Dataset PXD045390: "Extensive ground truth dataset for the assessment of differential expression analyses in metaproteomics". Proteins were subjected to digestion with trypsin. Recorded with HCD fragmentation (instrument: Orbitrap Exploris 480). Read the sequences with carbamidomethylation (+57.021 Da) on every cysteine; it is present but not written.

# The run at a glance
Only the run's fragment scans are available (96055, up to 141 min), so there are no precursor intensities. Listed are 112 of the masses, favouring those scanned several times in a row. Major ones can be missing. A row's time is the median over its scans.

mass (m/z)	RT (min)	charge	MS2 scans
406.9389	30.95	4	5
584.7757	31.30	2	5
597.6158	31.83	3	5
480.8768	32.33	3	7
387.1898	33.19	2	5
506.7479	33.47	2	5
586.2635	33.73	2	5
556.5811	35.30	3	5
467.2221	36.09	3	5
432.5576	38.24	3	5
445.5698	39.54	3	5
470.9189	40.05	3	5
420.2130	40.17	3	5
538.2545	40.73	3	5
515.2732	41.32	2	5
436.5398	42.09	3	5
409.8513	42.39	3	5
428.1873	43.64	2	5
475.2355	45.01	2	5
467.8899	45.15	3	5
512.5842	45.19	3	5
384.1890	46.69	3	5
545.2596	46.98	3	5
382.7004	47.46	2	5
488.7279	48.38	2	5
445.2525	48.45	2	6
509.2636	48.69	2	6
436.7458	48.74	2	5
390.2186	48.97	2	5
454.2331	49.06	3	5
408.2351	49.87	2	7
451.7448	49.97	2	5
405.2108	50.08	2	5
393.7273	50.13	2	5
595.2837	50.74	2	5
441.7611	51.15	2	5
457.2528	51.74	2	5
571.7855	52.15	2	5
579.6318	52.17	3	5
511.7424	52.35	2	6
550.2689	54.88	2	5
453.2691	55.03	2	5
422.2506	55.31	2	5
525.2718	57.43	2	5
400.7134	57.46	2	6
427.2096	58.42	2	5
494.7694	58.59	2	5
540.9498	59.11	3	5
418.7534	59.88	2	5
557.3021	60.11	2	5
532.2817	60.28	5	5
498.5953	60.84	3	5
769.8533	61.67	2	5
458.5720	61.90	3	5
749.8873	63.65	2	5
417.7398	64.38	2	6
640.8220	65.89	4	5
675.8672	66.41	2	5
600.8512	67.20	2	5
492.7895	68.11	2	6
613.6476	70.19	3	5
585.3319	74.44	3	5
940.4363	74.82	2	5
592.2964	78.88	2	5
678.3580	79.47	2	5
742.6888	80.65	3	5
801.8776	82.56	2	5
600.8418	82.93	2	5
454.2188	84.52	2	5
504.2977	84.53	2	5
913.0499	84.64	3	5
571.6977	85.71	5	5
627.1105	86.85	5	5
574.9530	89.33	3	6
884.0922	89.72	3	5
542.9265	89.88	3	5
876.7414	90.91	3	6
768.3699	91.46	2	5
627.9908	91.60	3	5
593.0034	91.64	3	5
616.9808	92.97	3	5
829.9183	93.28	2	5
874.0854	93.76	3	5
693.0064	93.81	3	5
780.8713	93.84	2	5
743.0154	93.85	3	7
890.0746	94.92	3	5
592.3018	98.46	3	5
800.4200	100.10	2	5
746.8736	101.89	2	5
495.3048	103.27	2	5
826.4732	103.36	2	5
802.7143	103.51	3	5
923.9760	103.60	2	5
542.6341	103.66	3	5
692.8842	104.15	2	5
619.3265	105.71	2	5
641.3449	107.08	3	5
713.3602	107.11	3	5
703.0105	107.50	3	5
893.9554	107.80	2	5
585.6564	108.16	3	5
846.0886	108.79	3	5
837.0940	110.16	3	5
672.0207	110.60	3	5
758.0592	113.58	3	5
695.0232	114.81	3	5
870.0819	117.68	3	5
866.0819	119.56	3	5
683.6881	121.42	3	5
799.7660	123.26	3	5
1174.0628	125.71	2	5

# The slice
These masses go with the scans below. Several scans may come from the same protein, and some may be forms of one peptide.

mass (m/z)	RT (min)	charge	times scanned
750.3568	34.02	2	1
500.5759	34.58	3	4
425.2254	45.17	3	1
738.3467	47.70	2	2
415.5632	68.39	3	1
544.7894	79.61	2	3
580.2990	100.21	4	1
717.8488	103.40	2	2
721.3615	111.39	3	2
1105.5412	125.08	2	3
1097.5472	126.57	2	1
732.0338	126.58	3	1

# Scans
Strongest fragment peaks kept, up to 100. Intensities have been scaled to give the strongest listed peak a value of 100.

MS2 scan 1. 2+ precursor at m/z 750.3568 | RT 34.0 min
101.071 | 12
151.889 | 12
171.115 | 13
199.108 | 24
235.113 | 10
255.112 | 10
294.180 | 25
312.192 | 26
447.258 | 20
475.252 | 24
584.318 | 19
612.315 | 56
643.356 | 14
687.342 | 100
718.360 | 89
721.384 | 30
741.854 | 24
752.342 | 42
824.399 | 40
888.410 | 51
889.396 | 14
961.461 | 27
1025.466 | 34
Ions assigned: a2 = 171.115 | b2 = 199.108 | b3-H2O = 294.180 | b3 = 312.192 | a4 = 447.258 | b4 = 475.252 | a5 = 584.318 | b5 = 612.315 | y7-CH4SO = 687.342 | p-CH4SO²⁺ = 718.360 | p-NH3²⁺ = 741.854 | y8-CH4SO = 824.399 | y8 = 888.410 | y9-CH4SO = 961.461 | y9 = 1025.466
Suggested sequence: PTLYHHPM(ox)SSASR
Estimated probability: 0.90
Protein: Glutathione S-transferase (RL0327, Q1MMI5, Rhizobium johnstonii)

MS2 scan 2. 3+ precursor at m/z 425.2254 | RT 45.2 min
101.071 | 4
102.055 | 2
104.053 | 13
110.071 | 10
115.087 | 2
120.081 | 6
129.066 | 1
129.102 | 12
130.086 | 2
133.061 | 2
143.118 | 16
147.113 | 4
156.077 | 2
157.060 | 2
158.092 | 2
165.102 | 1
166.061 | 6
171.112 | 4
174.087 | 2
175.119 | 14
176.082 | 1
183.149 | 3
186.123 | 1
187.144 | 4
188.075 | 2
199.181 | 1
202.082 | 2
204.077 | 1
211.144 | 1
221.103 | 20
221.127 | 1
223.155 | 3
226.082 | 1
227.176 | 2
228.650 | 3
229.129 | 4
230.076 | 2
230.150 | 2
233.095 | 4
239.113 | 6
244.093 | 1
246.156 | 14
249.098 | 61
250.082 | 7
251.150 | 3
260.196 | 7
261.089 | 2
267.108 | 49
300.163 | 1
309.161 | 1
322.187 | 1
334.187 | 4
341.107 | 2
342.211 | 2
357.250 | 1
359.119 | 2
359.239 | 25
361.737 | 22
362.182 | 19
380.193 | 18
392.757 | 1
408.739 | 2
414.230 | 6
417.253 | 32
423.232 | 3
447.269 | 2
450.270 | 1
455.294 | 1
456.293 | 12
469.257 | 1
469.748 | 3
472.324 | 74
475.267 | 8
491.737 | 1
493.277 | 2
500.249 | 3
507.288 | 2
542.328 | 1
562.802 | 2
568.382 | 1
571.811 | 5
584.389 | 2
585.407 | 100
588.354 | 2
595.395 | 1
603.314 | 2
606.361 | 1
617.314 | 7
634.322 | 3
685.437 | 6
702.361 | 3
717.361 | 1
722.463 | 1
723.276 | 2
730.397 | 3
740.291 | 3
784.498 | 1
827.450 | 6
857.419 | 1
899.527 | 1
Ions assigned: imm(E) = 102.055 | imm(M) = 104.053 | y1-NH3 = 158.092 | y1 = 175.119 | y4²⁺ = 228.650 | y2-NH3 = 229.129 | a2 = 233.095 | y2 = 246.156 | b2 = 261.089 | y3-NH3 = 342.211 | y3 = 359.239 | y7²⁺ = 392.757 | y8²⁺ = 450.270 | y4 = 456.293 | y9²⁺ = 507.288 | y10-H2O²⁺ = 562.802 | y10²⁺ = 571.811 | y5 = 584.389 | y6 = 685.437 | y7 = 784.498 | y8 = 899.527
Suggested sequence: MENDVTKPLAR
Estimated probability: 0.99
Protein: Glutathione S-transferase (RL0327, Q1MMI5, Rhizobium johnstonii)
Probably mixed in: NSDQPLGHTFR (3+), giving b2 = 202.082 | y2 = 322.187 | y3 = 423.232 | y5 = 617.314 | y6 = 730.397 | y7 = 827.450

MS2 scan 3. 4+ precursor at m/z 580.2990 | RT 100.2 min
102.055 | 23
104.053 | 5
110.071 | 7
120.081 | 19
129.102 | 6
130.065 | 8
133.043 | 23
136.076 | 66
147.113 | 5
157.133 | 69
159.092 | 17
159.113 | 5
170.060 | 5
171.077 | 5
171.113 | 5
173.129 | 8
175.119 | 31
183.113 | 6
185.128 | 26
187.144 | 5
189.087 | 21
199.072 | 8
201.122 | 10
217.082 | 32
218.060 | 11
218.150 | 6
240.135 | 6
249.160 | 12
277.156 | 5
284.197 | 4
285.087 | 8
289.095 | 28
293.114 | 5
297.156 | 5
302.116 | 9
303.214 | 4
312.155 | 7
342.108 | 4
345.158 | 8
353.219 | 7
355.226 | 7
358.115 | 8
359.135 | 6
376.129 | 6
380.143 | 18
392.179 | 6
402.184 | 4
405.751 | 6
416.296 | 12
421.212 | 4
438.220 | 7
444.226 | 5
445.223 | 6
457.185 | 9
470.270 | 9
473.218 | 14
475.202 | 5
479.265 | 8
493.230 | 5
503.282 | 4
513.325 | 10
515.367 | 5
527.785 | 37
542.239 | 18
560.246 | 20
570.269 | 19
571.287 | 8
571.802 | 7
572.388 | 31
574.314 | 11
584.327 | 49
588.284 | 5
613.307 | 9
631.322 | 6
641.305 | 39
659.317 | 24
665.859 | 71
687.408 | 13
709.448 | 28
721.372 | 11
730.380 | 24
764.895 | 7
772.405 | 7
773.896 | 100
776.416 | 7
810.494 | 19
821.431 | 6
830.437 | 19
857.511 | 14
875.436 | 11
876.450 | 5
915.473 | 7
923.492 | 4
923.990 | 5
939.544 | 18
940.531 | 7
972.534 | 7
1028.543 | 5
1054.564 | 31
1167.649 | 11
Ions assigned: imm(E) = 102.055 | imm(H) = 110.071 | imm(C(cam)) = 133.043 | imm(Y) = 136.076 | a2 = 157.133 | internal IS-CO = 173.129 | y1 = 175.119 | internal IS-H2O = 183.113 | b2 = 185.128 | internal SE-CO = 189.087 | internal SE-H2O = 199.072 | internal IS = 201.122 | internal SE = 217.082 | internal CG = 218.060 | internal YL-CO = 249.160 | internal YL = 277.156 | internal CGA = 289.095 | internal EY = 293.114 | y2 = 303.214 | b3 = 345.158 | y6²⁺ = 355.226 | internal CGAS = 376.129 | internal SEY = 380.143 | internal YLD = 392.179 | b4 = 402.184 | y7²⁺ = 405.751 | y3 = 416.296 | a5 = 445.223 | y8²⁺ = 470.270 | b5 = 473.218 | internal ISEY = 493.230 | y4 = 515.367 | y9²⁺ = 527.785 | b6-H2O = 542.239 | b6 = 560.246 | y5 = 572.388 | y10²⁺ = 584.327 | a7 = 631.322 | b7-H2O = 641.305 | b7 = 659.317 | y11²⁺ = 665.859 | y6 = 709.448 | y12-H2O²⁺ = 721.372 | y12²⁺ = 730.380 | y13-H2O²⁺ = 764.895 | b8 = 772.405 | y13²⁺ = 773.896 | y7 = 810.494 | y14-H2O²⁺ = 821.431 | y14²⁺ = 830.437 | y16²⁺ = 923.492 | y16²⁺ 13C = 923.990 | y8 = 939.544 | y9 = 1054.564 | y10 = 1167.649
Suggested sequence: ALCGASVISEYLDETHGVLKR
Estimated probability: 0.99
Protein: Glutathione S-transferase (RL0327, Q1MMI5, Rhizobium johnstonii)

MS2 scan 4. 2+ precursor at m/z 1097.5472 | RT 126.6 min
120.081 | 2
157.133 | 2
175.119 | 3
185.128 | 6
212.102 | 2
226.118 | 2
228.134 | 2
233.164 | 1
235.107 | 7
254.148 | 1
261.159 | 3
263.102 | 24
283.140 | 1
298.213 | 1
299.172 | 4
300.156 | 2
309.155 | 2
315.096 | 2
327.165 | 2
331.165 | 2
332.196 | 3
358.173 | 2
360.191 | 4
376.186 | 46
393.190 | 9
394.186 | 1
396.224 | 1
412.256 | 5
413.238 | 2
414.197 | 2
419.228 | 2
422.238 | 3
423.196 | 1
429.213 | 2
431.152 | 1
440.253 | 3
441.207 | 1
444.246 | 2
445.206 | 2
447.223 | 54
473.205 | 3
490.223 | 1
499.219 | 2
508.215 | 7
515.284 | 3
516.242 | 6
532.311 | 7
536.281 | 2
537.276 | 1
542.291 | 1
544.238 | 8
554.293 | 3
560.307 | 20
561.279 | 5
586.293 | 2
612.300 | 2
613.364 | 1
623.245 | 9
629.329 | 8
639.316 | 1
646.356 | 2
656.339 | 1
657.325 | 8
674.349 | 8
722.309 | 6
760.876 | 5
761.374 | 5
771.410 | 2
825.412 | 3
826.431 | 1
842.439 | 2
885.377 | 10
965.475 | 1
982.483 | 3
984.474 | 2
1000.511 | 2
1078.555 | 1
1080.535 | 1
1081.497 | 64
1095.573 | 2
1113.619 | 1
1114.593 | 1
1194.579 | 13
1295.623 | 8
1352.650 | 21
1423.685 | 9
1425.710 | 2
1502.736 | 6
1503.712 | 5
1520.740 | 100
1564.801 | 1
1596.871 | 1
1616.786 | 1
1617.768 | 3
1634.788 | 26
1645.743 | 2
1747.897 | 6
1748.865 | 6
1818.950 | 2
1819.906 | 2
Ions assigned: imm(F) = 120.081 | internal LA-CO = 157.133 | y1 = 175.119 | internal LA = 185.128 | internal NP = 212.102 | internal PAG = 226.118 | internal LN = 228.134 | internal FL-CO = 233.164 | a2 = 235.107 | internal FL = 261.159 | b2 = 263.102 | internal NPA = 283.140 | internal LAL = 298.213 | internal ALN = 299.172 | internal PAGT = 327.165 | internal FLA = 332.196 | b3-H2O = 358.173 | internal PVY = 360.191 | b3 = 376.186 | y3 = 393.190 | internal ALNP = 396.224 | internal LALN = 412.256 | a4 = 419.228 | b4-H2O = 429.213 | internal PAGTL = 440.253 | b4 = 447.223 | y4 = 508.215 | a5 = 532.311 | b5 = 560.307 | y5 = 623.245 | y11-H2O²⁺ = 639.316 | a6 = 646.356 | b6-H2O = 656.339 | b6-NH3 = 657.325 | b6 = 674.349 | y6 = 722.309 | y14²⁺ = 760.876 | y14²⁺ 13C = 761.374 | b7 = 771.410 | b8-NH3 = 825.412 | b8 = 842.439 | y7 = 885.377 | b10 = 1000.511 | y9 = 1081.497 | b11-H2O = 1095.573 | y10 = 1194.579 | y11 = 1295.623 | y12 = 1352.650 | y13 = 1423.685 | y14-H2O = 1502.736 | y14-NH3 = 1503.712 | y14 = 1520.740 | y15-H2O = 1616.786 | y15-NH3 = 1617.768 | y15 = 1634.788
Suggested sequence: DFLALNPAGTLPVYVDDSMR
Estimated probability: 0.99
Protein: Glutathione S-transferase (RL0327, Q1MMI5, Rhizobium johnstonii)

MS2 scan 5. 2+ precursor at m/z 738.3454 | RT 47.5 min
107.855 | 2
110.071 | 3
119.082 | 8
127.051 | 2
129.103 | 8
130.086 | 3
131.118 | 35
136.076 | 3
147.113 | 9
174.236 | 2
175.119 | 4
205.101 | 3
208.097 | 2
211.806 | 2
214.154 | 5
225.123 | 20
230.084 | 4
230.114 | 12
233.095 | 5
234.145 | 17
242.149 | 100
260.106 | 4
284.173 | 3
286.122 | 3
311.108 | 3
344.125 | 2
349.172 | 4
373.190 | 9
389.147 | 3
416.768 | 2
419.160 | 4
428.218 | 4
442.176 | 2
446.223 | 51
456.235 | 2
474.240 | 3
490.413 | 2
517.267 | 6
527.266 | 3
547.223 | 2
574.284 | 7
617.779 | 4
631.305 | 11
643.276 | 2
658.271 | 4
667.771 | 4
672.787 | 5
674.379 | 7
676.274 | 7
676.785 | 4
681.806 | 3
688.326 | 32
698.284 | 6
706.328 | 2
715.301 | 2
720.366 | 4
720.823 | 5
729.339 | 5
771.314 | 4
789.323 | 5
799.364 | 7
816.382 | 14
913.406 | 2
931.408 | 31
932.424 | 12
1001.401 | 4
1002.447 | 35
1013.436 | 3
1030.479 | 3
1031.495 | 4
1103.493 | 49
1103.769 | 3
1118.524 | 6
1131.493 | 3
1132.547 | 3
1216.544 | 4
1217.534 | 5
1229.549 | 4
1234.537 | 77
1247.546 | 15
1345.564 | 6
Ions assigned: y1-H2O = 129.103 | y1-NH3 = 130.086 | y1 = 147.113 | internal MT-CO = 205.101 | a2 = 214.154 | b2-NH3 = 225.123 | internal MT = 233.095 | y2 = 234.145 | b2 = 242.149 | internal QM = 260.106 | y3 = 349.172 | b3 = 373.190 | internal MTAD = 419.160 | y4-H2O = 428.218 | y4 = 446.223 | b4-H2O = 456.235 | b4 = 474.240 | y5 = 517.267 | b5-H2O = 527.266 | y6 = 574.284 | y13²⁺ = 617.779 | y7 = 631.305 | b6-NH3 = 643.276 | y14-H2O²⁺ = 672.787 | y14²⁺ = 681.806 | y8 = 688.326 | p-H2O²⁺ = 729.339 | y9-NH3 = 799.364 | y9 = 816.382 | y10-H2O = 913.406 | y10 = 931.408 | y11 = 1002.447 | b11-NH3 = 1013.436 | y12 = 1103.493 | y13-H2O = 1216.544 | y13 = 1234.537 | y14-NH3 = 1345.564
Suggested sequence: LQMTADQGGGAPDSK
Estimated probability: 0.99
Protein: Glutathione S-transferase (RL0327, Q1MMI5, Rhizobium johnstonii)

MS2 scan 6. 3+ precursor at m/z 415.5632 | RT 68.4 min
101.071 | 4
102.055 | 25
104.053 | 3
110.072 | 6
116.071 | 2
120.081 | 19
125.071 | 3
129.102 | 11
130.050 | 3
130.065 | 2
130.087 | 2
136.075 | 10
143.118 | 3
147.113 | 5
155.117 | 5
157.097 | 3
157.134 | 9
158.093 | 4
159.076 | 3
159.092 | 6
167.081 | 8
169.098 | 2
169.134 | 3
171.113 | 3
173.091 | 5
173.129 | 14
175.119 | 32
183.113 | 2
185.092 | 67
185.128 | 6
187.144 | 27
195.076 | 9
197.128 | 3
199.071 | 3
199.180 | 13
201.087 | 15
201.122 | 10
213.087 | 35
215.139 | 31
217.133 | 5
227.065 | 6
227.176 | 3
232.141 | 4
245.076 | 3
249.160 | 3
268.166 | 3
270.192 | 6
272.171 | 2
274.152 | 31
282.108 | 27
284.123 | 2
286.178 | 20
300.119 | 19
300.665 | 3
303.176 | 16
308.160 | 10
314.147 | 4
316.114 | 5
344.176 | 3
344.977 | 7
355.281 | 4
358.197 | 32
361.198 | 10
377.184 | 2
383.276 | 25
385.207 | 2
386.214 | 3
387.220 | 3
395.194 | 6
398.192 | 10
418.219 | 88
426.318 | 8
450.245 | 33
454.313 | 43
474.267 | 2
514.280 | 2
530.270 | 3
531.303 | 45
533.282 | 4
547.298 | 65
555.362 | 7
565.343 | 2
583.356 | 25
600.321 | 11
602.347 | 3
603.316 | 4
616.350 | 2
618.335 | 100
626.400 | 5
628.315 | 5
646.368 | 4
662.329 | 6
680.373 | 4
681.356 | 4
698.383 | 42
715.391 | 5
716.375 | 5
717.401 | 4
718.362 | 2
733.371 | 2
Ions assigned: imm(Q) = 101.071 | imm(E) = 102.055 | imm(F) = 120.081 | y1-NH3 = 158.093 | y1 = 175.119 | b2 = 270.192 | y4²⁺ = 274.152 | y2 = 303.176 | internal AED = 316.114 | a3 = 355.281 | b3 = 383.276 | a4 = 426.318 | y3 = 450.245 | b4 = 454.313 | y4-NH3 = 530.270 | y4 = 547.298 | a5 = 555.362 | b5-H2O = 565.343 | b5 = 583.356 | y5 = 662.329 | b6-H2O = 680.373 | b6-NH3 = 681.356 | b6 = 698.383
Suggested sequence: RLLAEDPFQR
Estimated probability: 0.99
Protein: Glutathione S-transferase (RL0327, Q1MMI5, Rhizobium johnstonii)
Probably mixed in: DPSLGWR (2+), giving b2 = 213.087 | b3 = 300.119 | y2 = 361.198 | y3 = 418.219 | y4 = 531.303 | y5 = 618.335 | y6 = 715.391

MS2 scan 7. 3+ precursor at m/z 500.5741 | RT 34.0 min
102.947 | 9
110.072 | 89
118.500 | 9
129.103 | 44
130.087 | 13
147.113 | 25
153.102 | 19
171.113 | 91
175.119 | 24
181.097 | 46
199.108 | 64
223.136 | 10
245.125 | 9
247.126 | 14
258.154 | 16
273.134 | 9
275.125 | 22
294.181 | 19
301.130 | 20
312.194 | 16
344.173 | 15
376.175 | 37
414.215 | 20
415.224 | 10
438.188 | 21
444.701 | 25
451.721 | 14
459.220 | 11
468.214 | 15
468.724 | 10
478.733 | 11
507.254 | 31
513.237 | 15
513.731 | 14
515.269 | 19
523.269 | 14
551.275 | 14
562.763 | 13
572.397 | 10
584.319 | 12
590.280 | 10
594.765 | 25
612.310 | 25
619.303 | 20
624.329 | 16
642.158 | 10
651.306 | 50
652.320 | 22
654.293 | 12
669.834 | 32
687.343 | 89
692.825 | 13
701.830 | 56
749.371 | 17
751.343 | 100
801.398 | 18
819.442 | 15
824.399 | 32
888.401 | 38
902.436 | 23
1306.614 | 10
The same neutral mass as scan 1, at another charge and at about the same time. The peaks in common include that scan's b2, b3, b5 and y8.
Ions assigned: imm(H) = 110.072 | a2 = 171.113 | y1 = 175.119 | b2-H2O = 181.097 | b2 = 199.108 | y2-NH3 = 245.125 | internal YH-CO = 273.134 | internal HH = 275.125 | b3-H2O = 294.181 | internal YH = 301.130 | b3 = 312.194 | y7-CH4SO²⁺ = 344.173 | y7²⁺ = 376.175 | internal LYH = 414.215 | internal YHH = 438.188 | y8²⁺ = 444.701 | y5 = 507.254 | y9²⁺ = 513.237 | internal LYHH = 551.275 | y10-CH4SO²⁺ = 562.763 | a5 = 584.319 | y10²⁺ = 594.765 | b5 = 612.310 | y11²⁺ = 651.306 | y6 = 654.293 | y12-CH4SO²⁺ = 669.834 | y7-CH4SO = 687.343 | y12-H2O²⁺ = 692.825 | y12²⁺ = 701.830 | b6 = 749.371 | y7 = 751.343 | y8-CH4SO = 824.399 | y8 = 888.401
Suggested sequence: PTLYHHPM(ox)SSASR
Estimated probability: 0.99
Protein: Glutathione S-transferase (RL0327, Q1MMI5, Rhizobium johnstonii)

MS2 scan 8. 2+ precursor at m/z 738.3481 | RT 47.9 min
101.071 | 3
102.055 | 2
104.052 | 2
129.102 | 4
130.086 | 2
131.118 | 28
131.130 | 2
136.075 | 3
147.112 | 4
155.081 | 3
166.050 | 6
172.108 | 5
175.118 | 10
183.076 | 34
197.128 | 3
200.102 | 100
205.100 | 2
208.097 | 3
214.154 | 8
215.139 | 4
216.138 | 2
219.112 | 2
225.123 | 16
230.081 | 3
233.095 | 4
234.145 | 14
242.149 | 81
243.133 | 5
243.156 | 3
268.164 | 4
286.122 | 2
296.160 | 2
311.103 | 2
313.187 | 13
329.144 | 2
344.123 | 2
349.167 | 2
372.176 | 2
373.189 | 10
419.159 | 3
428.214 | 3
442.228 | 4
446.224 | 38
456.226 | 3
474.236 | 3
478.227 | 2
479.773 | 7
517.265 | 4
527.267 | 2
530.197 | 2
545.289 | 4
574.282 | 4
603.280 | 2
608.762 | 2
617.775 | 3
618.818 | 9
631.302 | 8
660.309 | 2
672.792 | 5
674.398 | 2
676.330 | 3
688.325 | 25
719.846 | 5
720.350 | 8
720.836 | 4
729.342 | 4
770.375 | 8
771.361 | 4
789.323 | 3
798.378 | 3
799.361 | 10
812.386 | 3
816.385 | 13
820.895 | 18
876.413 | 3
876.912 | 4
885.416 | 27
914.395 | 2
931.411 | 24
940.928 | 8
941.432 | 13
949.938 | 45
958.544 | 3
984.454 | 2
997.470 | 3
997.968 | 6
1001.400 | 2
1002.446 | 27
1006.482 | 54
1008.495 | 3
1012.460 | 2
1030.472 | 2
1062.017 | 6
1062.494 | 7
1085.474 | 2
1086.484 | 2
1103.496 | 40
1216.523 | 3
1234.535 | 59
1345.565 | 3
The same precursor as scan 5 and at about the same time. Shared peaks include scan 5's y7, y8, y9, y10, y11, y12, y13 and y13²⁺.
Ions assigned: imm(Q) = 101.071 | imm(M) = 104.052 | y1-H2O = 129.102 | y1-NH3 = 130.086 | y1 = 147.112 | internal MT-CO = 205.100 | a2 = 214.154 | b2-NH3 = 225.123 | internal MT = 233.095 | y2 = 234.145 | b2 = 242.149 | b3 = 373.189 | internal MTAD = 419.159 | y4-H2O = 428.214 | y4 = 446.224 | b4-H2O = 456.226 | b4 = 474.236 | y5 = 517.265 | b5-H2O = 527.267 | y6 = 574.282 | y13-H2O²⁺ = 608.762 | y13²⁺ = 617.775 | y7 = 631.302 | y14-H2O²⁺ = 672.792 | y8 = 688.325 | p-H2O²⁺ = 729.342 | y9-H2O = 798.378 | y9-NH3 = 799.361 | y9 = 816.385 | y10 = 931.411 | y11 = 1002.446 | b11-H2O = 1012.460 | y12-H2O = 1085.474 | y12-H2O 13C = 1086.484 | y12 = 1103.496 | y13-H2O = 1216.523 | y13 = 1234.535 | y14-NH3 = 1345.565
Suggested sequence: LQMTADQGGGAPDSK
Estimated probability: 0.90
Protein: Glutathione S-transferase (RL0327, Q1MMI5, Rhizobium johnstonii)

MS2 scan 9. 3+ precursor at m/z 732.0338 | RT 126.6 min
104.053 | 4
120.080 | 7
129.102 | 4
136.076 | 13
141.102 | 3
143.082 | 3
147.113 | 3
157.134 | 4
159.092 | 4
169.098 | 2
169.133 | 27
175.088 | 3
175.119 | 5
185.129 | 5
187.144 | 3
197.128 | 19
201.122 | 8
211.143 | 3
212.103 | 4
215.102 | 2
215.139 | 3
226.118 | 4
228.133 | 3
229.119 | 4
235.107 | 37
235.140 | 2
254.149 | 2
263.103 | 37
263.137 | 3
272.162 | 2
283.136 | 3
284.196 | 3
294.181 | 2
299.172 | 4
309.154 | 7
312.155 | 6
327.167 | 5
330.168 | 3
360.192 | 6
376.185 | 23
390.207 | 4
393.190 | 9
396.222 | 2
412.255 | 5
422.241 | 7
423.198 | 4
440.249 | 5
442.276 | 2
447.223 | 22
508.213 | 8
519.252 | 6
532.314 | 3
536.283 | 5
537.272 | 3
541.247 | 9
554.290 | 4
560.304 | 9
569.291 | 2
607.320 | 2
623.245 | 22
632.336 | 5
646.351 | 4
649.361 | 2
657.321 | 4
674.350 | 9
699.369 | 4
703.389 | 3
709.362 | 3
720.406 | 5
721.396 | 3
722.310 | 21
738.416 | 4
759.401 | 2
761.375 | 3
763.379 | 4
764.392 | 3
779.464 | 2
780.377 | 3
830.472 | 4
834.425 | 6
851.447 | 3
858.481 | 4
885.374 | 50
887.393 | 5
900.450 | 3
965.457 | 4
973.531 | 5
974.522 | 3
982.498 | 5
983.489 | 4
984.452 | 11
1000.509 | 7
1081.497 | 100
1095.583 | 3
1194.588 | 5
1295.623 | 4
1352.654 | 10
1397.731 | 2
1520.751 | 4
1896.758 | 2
The same neutral mass as scan 4, at another charge and at about the same time. Recurring here: scan 4's y5, y6, y7, y9, y10, y11, y12 and y14.
Ions assigned: imm(M) = 104.053 | imm(F) = 120.080 | imm(Y) = 136.076 | internal PA-CO = 141.102 | internal LA-CO = 157.134 | internal PA = 169.098 | internal PV-CO = 169.133 | y1 = 175.119 | internal LA = 185.129 | internal TL-CO = 187.144 | internal PV = 197.128 | internal LP = 211.143 | internal NP = 212.103 | internal VD = 215.102 | internal TL = 215.139 | internal PAG = 226.118 | internal LN = 228.133 | a2 = 235.107 | internal GTL-H2O = 254.149 | b2 = 263.103 | internal VY = 263.137 | internal GTL = 272.162 | internal ALN = 299.172 | internal PAGT = 327.167 | internal PVY = 360.192 | b3 = 376.185 | y3 = 393.190 | internal ALNP = 396.222 | internal LALN = 412.255 | internal PAGTL = 440.249 | b4 = 447.223 | y4 = 508.213 | a5 = 532.314 | y9²⁺ = 541.247 | b5 = 560.304 | y5 = 623.245 | a6 = 646.351 | b6-NH3 = 657.321 | b6 = 674.350 | y6 = 722.310 | y7 = 885.374 | b10-H2O = 982.498 | b10-NH3 = 983.489 | y8 = 984.452 | b10 = 1000.509 | y9 = 1081.497 | b11-H2O = 1095.583 | y10 = 1194.588 | y11 = 1295.623 | y12 = 1352.654 | y14 = 1520.751
Suggested sequence: DFLALNPAGTLPVYVDDSMR
Estimated probability: 0.99
Protein: Glutathione S-transferase (RL0327, Q1MMI5, Rhizobium johnstonii)

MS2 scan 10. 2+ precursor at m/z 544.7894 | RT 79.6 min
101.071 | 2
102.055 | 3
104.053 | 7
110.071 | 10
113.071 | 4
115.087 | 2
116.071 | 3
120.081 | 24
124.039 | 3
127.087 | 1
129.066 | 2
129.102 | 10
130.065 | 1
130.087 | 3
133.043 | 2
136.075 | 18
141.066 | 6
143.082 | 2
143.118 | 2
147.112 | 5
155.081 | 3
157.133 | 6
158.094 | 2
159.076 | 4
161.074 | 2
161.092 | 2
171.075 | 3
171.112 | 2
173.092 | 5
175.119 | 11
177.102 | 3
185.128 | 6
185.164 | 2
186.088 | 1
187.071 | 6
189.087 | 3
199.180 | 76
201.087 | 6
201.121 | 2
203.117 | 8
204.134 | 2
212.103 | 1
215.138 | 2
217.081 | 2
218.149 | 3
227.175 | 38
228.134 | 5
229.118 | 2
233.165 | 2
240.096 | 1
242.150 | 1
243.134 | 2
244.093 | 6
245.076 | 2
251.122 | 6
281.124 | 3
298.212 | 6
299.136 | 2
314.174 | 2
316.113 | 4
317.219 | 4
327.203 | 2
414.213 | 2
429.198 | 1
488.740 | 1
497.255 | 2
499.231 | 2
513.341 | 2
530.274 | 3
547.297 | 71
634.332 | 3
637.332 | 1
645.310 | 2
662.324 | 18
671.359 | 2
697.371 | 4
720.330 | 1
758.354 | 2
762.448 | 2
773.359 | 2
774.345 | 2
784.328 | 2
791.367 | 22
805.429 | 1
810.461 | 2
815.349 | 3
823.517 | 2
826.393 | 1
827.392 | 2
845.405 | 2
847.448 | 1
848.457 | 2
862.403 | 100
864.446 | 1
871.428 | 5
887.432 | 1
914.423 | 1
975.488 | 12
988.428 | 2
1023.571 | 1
Relative to scan 6, the neutral mass is about 156.10 Da lighter. Shared peaks include scan 6's y1, y4 and y5. Shifted by that mass: that scan's b3 to 227.175 (b2 here), b4 to 298.212 (b3 here).
Ions assigned: imm(Q) = 101.071 | imm(E) = 102.055 | imm(F) = 120.081 | internal LA-CO = 157.133 | y1-NH3 = 158.094 | internal AE-CO = 173.092 | y1 = 175.119 | internal LA = 185.128 | a2 = 199.180 | internal AE = 201.087 | internal ED-CO = 217.081 | b2 = 227.175 | internal ED = 245.076 | b3 = 298.212 | internal AED = 316.113 | internal LAED = 429.198 | y4-NH3 = 530.274 | y4 = 547.297 | y5 = 662.324 | y6-H2O = 773.359 | y6-NH3 = 774.345 | y6 = 791.367 | y7 = 862.403 | y8 = 975.488
Suggested sequence: LLAEDPFQR
Estimated probability: 0.99
Protein: Glutathione S-transferase (RL0327, Q1MMI5, Rhizobium johnstonii)

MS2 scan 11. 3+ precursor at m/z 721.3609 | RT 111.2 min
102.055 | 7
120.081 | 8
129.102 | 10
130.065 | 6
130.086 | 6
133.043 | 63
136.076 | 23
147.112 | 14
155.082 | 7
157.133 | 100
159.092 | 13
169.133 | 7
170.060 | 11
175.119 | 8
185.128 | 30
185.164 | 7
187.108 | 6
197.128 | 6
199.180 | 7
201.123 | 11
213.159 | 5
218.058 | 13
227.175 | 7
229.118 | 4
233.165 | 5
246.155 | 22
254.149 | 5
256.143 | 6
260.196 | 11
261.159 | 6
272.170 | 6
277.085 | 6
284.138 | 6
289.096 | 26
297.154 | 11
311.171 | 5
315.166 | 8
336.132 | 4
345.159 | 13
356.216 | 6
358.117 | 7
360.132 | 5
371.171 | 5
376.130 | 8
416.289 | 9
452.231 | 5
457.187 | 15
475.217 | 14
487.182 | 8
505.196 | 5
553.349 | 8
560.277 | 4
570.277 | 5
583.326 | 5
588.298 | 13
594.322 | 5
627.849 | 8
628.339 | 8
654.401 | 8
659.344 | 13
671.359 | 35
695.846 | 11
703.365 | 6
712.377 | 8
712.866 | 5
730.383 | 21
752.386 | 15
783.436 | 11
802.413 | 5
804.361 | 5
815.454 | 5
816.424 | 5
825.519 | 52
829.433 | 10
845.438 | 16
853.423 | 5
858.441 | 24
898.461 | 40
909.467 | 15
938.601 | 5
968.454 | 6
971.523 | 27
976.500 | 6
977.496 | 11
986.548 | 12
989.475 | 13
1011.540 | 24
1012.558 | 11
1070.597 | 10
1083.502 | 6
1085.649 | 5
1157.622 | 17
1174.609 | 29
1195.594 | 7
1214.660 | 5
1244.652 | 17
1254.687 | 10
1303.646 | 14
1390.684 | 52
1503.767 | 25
Against scan 3, the neutral mass is about 156.11 Da lighter. The peaks in common include scan 3's b2 and b3. Shifted by that mass: that scan's y2 to 147.112 (y1 here), y3 to 260.196 (y2 here), y5 to 416.289 (y4 here), y6 to 553.349 (y5 here), y8 to 783.436 (y7 here).
Ions assigned: imm(E) = 102.055 | y1-H2O = 129.102 | y1-NH3 = 130.086 | imm(C(cam)) = 133.043 | imm(Y) = 136.076 | y1 = 147.112 | a2 = 157.133 | b2 = 185.128 | y2 = 260.196 | internal CGA = 289.096 | internal GASV = 315.166 | b3 = 345.159 | internal CGAS = 376.130 | y4 = 416.289 | y5 = 553.349 | y12²⁺ = 695.846 | y13²⁺ = 752.386 | y7 = 783.436 | y15²⁺ = 845.438 | y8 = 898.461 | y17²⁺ = 909.467 | y18²⁺ = 989.475 | y9 = 1011.540 | y10 = 1174.609 | y11 = 1303.646 | y12 = 1390.684 | y13 = 1503.767
Suggested sequence: ALCGASVISEYLDETHGVLK
Estimated probability: 0.99
Protein: Glutathione S-transferase (RL0327, Q1MMI5, Rhizobium johnstonii)
Probably mixed in: WPSVLQAALGGDAR (2+), giving y1 = 175.119 | y2 = 246.155 | b2 = 284.138 | b3 = 371.171 | b5 = 583.326 | y7 = 659.344 | y8 = 730.383 | y9 = 858.441 | y10 = 971.523 | y11 = 1070.597 | y12 = 1157.622 | y13 = 1254.687

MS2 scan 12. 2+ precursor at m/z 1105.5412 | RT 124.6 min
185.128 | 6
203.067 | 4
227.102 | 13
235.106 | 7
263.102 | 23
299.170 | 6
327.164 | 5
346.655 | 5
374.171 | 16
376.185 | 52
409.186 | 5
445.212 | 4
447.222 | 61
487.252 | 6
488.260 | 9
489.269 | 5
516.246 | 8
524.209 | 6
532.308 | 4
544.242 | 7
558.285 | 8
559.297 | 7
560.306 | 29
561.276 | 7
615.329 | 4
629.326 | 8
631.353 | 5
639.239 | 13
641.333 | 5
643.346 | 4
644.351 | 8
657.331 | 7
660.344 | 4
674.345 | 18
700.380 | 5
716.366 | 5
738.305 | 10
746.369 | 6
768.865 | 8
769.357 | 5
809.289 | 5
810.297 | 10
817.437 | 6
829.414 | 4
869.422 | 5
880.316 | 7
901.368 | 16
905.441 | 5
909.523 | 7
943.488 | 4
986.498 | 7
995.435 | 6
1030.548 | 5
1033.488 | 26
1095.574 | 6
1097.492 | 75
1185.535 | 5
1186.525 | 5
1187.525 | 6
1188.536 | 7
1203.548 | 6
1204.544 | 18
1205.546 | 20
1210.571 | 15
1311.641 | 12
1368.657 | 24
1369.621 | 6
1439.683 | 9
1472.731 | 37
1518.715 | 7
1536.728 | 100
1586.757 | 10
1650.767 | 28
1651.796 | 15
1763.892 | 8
Against scan 4, the neutral mass is about 15.99 Da heavier. Shared peaks include scan 4's b2, b3, b4, b5 and b6. Moved by the same mass: that scan's y3 to 409.186, y4 to 524.209, y5 to 639.239, y6 to 738.305, y7 to 901.368.
Ions assigned: internal LA = 185.128 | internal DS = 203.067 | a2 = 235.106 | b2 = 263.102 | internal ALN = 299.170 | internal PAGT = 327.164 | b3 = 376.185 | y3 = 409.186 | b4 = 447.222 | y4 = 524.209 | a5 = 532.308 | b5 = 560.306 | y5 = 639.239 | b6-NH3 = 657.331 | b6 = 674.345 | y6 = 738.305 | y14²⁺ = 768.865 | y7 = 901.368 | y9-CH4SO = 1033.488 | b11-H2O = 1095.574 | y9 = 1097.492 | y10 = 1210.571 | y11 = 1311.641 | y12 = 1368.657 | y13 = 1439.683 | y14-CH4SO = 1472.731 | y14-H2O = 1518.715 | y14 = 1536.728 | y15 = 1650.767
Suggested sequence: DFLALNPAGTLPVYVDDSM(ox)R
Estimated probability: 0.99
Protein: Glutathione S-transferase (RL0327, Q1MMI5, Rhizobium johnstonii)

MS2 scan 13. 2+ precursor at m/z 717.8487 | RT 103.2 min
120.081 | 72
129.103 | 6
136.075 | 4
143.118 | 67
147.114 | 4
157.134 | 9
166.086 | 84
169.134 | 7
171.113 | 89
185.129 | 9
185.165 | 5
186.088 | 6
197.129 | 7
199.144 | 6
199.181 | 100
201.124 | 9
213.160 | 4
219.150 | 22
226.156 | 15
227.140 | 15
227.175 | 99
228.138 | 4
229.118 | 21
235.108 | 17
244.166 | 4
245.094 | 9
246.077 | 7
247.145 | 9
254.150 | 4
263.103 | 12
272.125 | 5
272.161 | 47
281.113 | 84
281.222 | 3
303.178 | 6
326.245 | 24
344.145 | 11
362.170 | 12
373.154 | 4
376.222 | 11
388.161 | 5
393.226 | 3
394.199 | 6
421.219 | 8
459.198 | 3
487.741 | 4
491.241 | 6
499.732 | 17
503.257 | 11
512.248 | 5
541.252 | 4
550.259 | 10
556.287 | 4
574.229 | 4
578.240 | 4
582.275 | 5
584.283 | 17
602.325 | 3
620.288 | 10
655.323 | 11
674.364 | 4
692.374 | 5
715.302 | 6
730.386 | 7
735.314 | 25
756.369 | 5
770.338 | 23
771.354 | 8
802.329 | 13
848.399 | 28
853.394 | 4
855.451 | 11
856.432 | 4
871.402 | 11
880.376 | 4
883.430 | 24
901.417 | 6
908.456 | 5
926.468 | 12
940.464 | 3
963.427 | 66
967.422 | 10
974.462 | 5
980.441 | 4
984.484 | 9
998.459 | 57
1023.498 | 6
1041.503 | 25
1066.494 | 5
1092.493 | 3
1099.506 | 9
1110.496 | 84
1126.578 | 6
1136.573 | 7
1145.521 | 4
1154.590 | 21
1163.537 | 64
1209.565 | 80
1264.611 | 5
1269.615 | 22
Ions assigned: imm(F) = 120.081 | imm(Y) = 136.075 | a2 = 143.118 | y1 = 166.086 | b2 = 171.113 | a3 = 244.166 | b3-H2O = 254.150 | y2-H2O = 263.103 | b3 = 272.161 | y2 = 281.113 | internal DLD = 344.145 | internal SHY = 388.161 | y3 = 394.199 | internal PVSH = 421.219 | internal SHYA = 459.198 | b10-H2O²⁺ = 512.248 | y10²⁺ = 582.275 | internal PVSHY = 584.283 | internal PVSHYA = 655.323 | b7-H2O = 674.364 | b7 = 692.374 | y7 = 880.376 | b9-H2O = 908.456 | b9 = 926.468 | y8 = 967.422 | b10-H2O = 1023.498 | b10 = 1041.503 | y9 = 1066.494 | b11-H2O = 1136.573 | y10-H2O = 1145.521 | b11 = 1154.590 | y10 = 1163.537 | b12 = 1269.615
Suggested sequence: GLTPVSHYADLDF
Estimated probability: 0.99
Protein: Glutathione S-transferase (RL0327, Q1MMI5, Rhizobium johnstonii)
Probably mixed in: LIVFDIDEDTGAK (2+), giving y1 = 147.114 | b2 = 227.175 | b3 = 326.245 | y4 = 376.222 | y6 = 620.288 | y7 = 735.314 | y8 = 848.399 | y9 = 963.427 | y10 = 1110.496 | y11 = 1209.565

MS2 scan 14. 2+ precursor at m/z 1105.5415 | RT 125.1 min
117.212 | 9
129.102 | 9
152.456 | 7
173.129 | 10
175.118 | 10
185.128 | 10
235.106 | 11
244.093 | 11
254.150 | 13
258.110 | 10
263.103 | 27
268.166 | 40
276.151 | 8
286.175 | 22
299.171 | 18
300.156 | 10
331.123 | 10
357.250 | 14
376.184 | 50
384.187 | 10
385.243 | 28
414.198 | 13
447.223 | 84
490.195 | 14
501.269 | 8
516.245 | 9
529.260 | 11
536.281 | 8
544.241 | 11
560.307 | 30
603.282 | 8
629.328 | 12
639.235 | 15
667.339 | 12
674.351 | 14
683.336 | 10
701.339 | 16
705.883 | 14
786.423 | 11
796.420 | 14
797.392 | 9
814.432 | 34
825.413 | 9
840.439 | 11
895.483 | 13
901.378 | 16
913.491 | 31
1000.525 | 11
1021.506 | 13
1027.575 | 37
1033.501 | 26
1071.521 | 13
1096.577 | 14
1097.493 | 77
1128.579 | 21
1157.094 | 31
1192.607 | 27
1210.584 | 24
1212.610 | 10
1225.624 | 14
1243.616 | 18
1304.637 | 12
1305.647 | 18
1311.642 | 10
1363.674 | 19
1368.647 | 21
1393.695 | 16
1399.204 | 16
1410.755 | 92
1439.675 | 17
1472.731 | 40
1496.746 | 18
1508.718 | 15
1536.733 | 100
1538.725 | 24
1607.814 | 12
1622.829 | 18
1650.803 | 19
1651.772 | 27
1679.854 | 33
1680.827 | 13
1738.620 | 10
The same precursor as scan 12 and at about the same time. Shared peaks include scan 12's y7, y9, y10, y11, y12, y13, y14 and y15.
Ions assigned: y1 = 175.118 | a2 = 235.106 | b2 = 263.103 | internal ALN = 299.171 | b3 = 376.184 | b4 = 447.223 | b5 = 560.307 | y5 = 639.235 | b6 = 674.351 | b8-NH3 = 825.413 | y7 = 901.378 | b10 = 1000.525 | y9-CH4SO = 1033.501 | b11-NH3 = 1096.577 | y9 = 1097.493 | y10 = 1210.584 | y11 = 1311.642 | y12 = 1368.647 | y13 = 1439.675 | y14-CH4SO = 1472.731 | y14 = 1536.733 | y15 = 1650.803
Suggested sequence: DFLALNPAGTLPVYVDDSM(ox)R
Estimated probability: 0.99
Protein: Glutathione S-transferase (RL0327, Q1MMI5, Rhizobium johnstonii)

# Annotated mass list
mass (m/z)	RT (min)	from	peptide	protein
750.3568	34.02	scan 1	PTLYHHPM(ox)SSASR	Glutathione S-transferase (Q1MMI5)
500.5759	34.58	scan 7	PTLYHHPM(ox)SSASR	Glutathione S-transferase (Q1MMI5)
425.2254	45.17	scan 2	MENDVTKPLAR	Glutathione S-transferase (Q1MMI5)
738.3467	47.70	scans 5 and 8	LQMTADQGGGAPDSK	Glutathione S-transferase (Q1MMI5)
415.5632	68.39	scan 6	RLLAEDPFQR	Glutathione S-transferase (Q1MMI5)
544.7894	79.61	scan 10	LLAEDPFQR	Glutathione S-transferase (Q1MMI5)
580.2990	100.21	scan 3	ALCGASVISEYLDETHGVLKR	Glutathione S-transferase (Q1MMI5)
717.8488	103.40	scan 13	GLTPVSHYADLDF	Glutathione S-transferase (Q1MMI5)
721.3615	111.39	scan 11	ALCGASVISEYLDETHGVLK	Glutathione S-transferase (Q1MMI5)
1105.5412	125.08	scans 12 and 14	DFLALNPAGTLPVYVDDSM(ox)R	Glutathione S-transferase (Q1MMI5)
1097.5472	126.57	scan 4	DFLALNPAGTLPVYVDDSMR	Glutathione S-transferase (Q1MMI5)
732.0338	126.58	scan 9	DFLALNPAGTLPVYVDDSMR	Glutathione S-transferase (Q1MMI5)

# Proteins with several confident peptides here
- Scans 1, 2, 3, 4, 5, 6, 7, 8, 9, 10, 11, 12, 13 and 14: 9 peptides of Glutathione S-transferase (RL0327, Q1MMI5, Rhizobium johnstonii). These scans cover residues 2-14, 40-80, 83-92, 106-116, 122-136 and 218-230 of its 230 residues.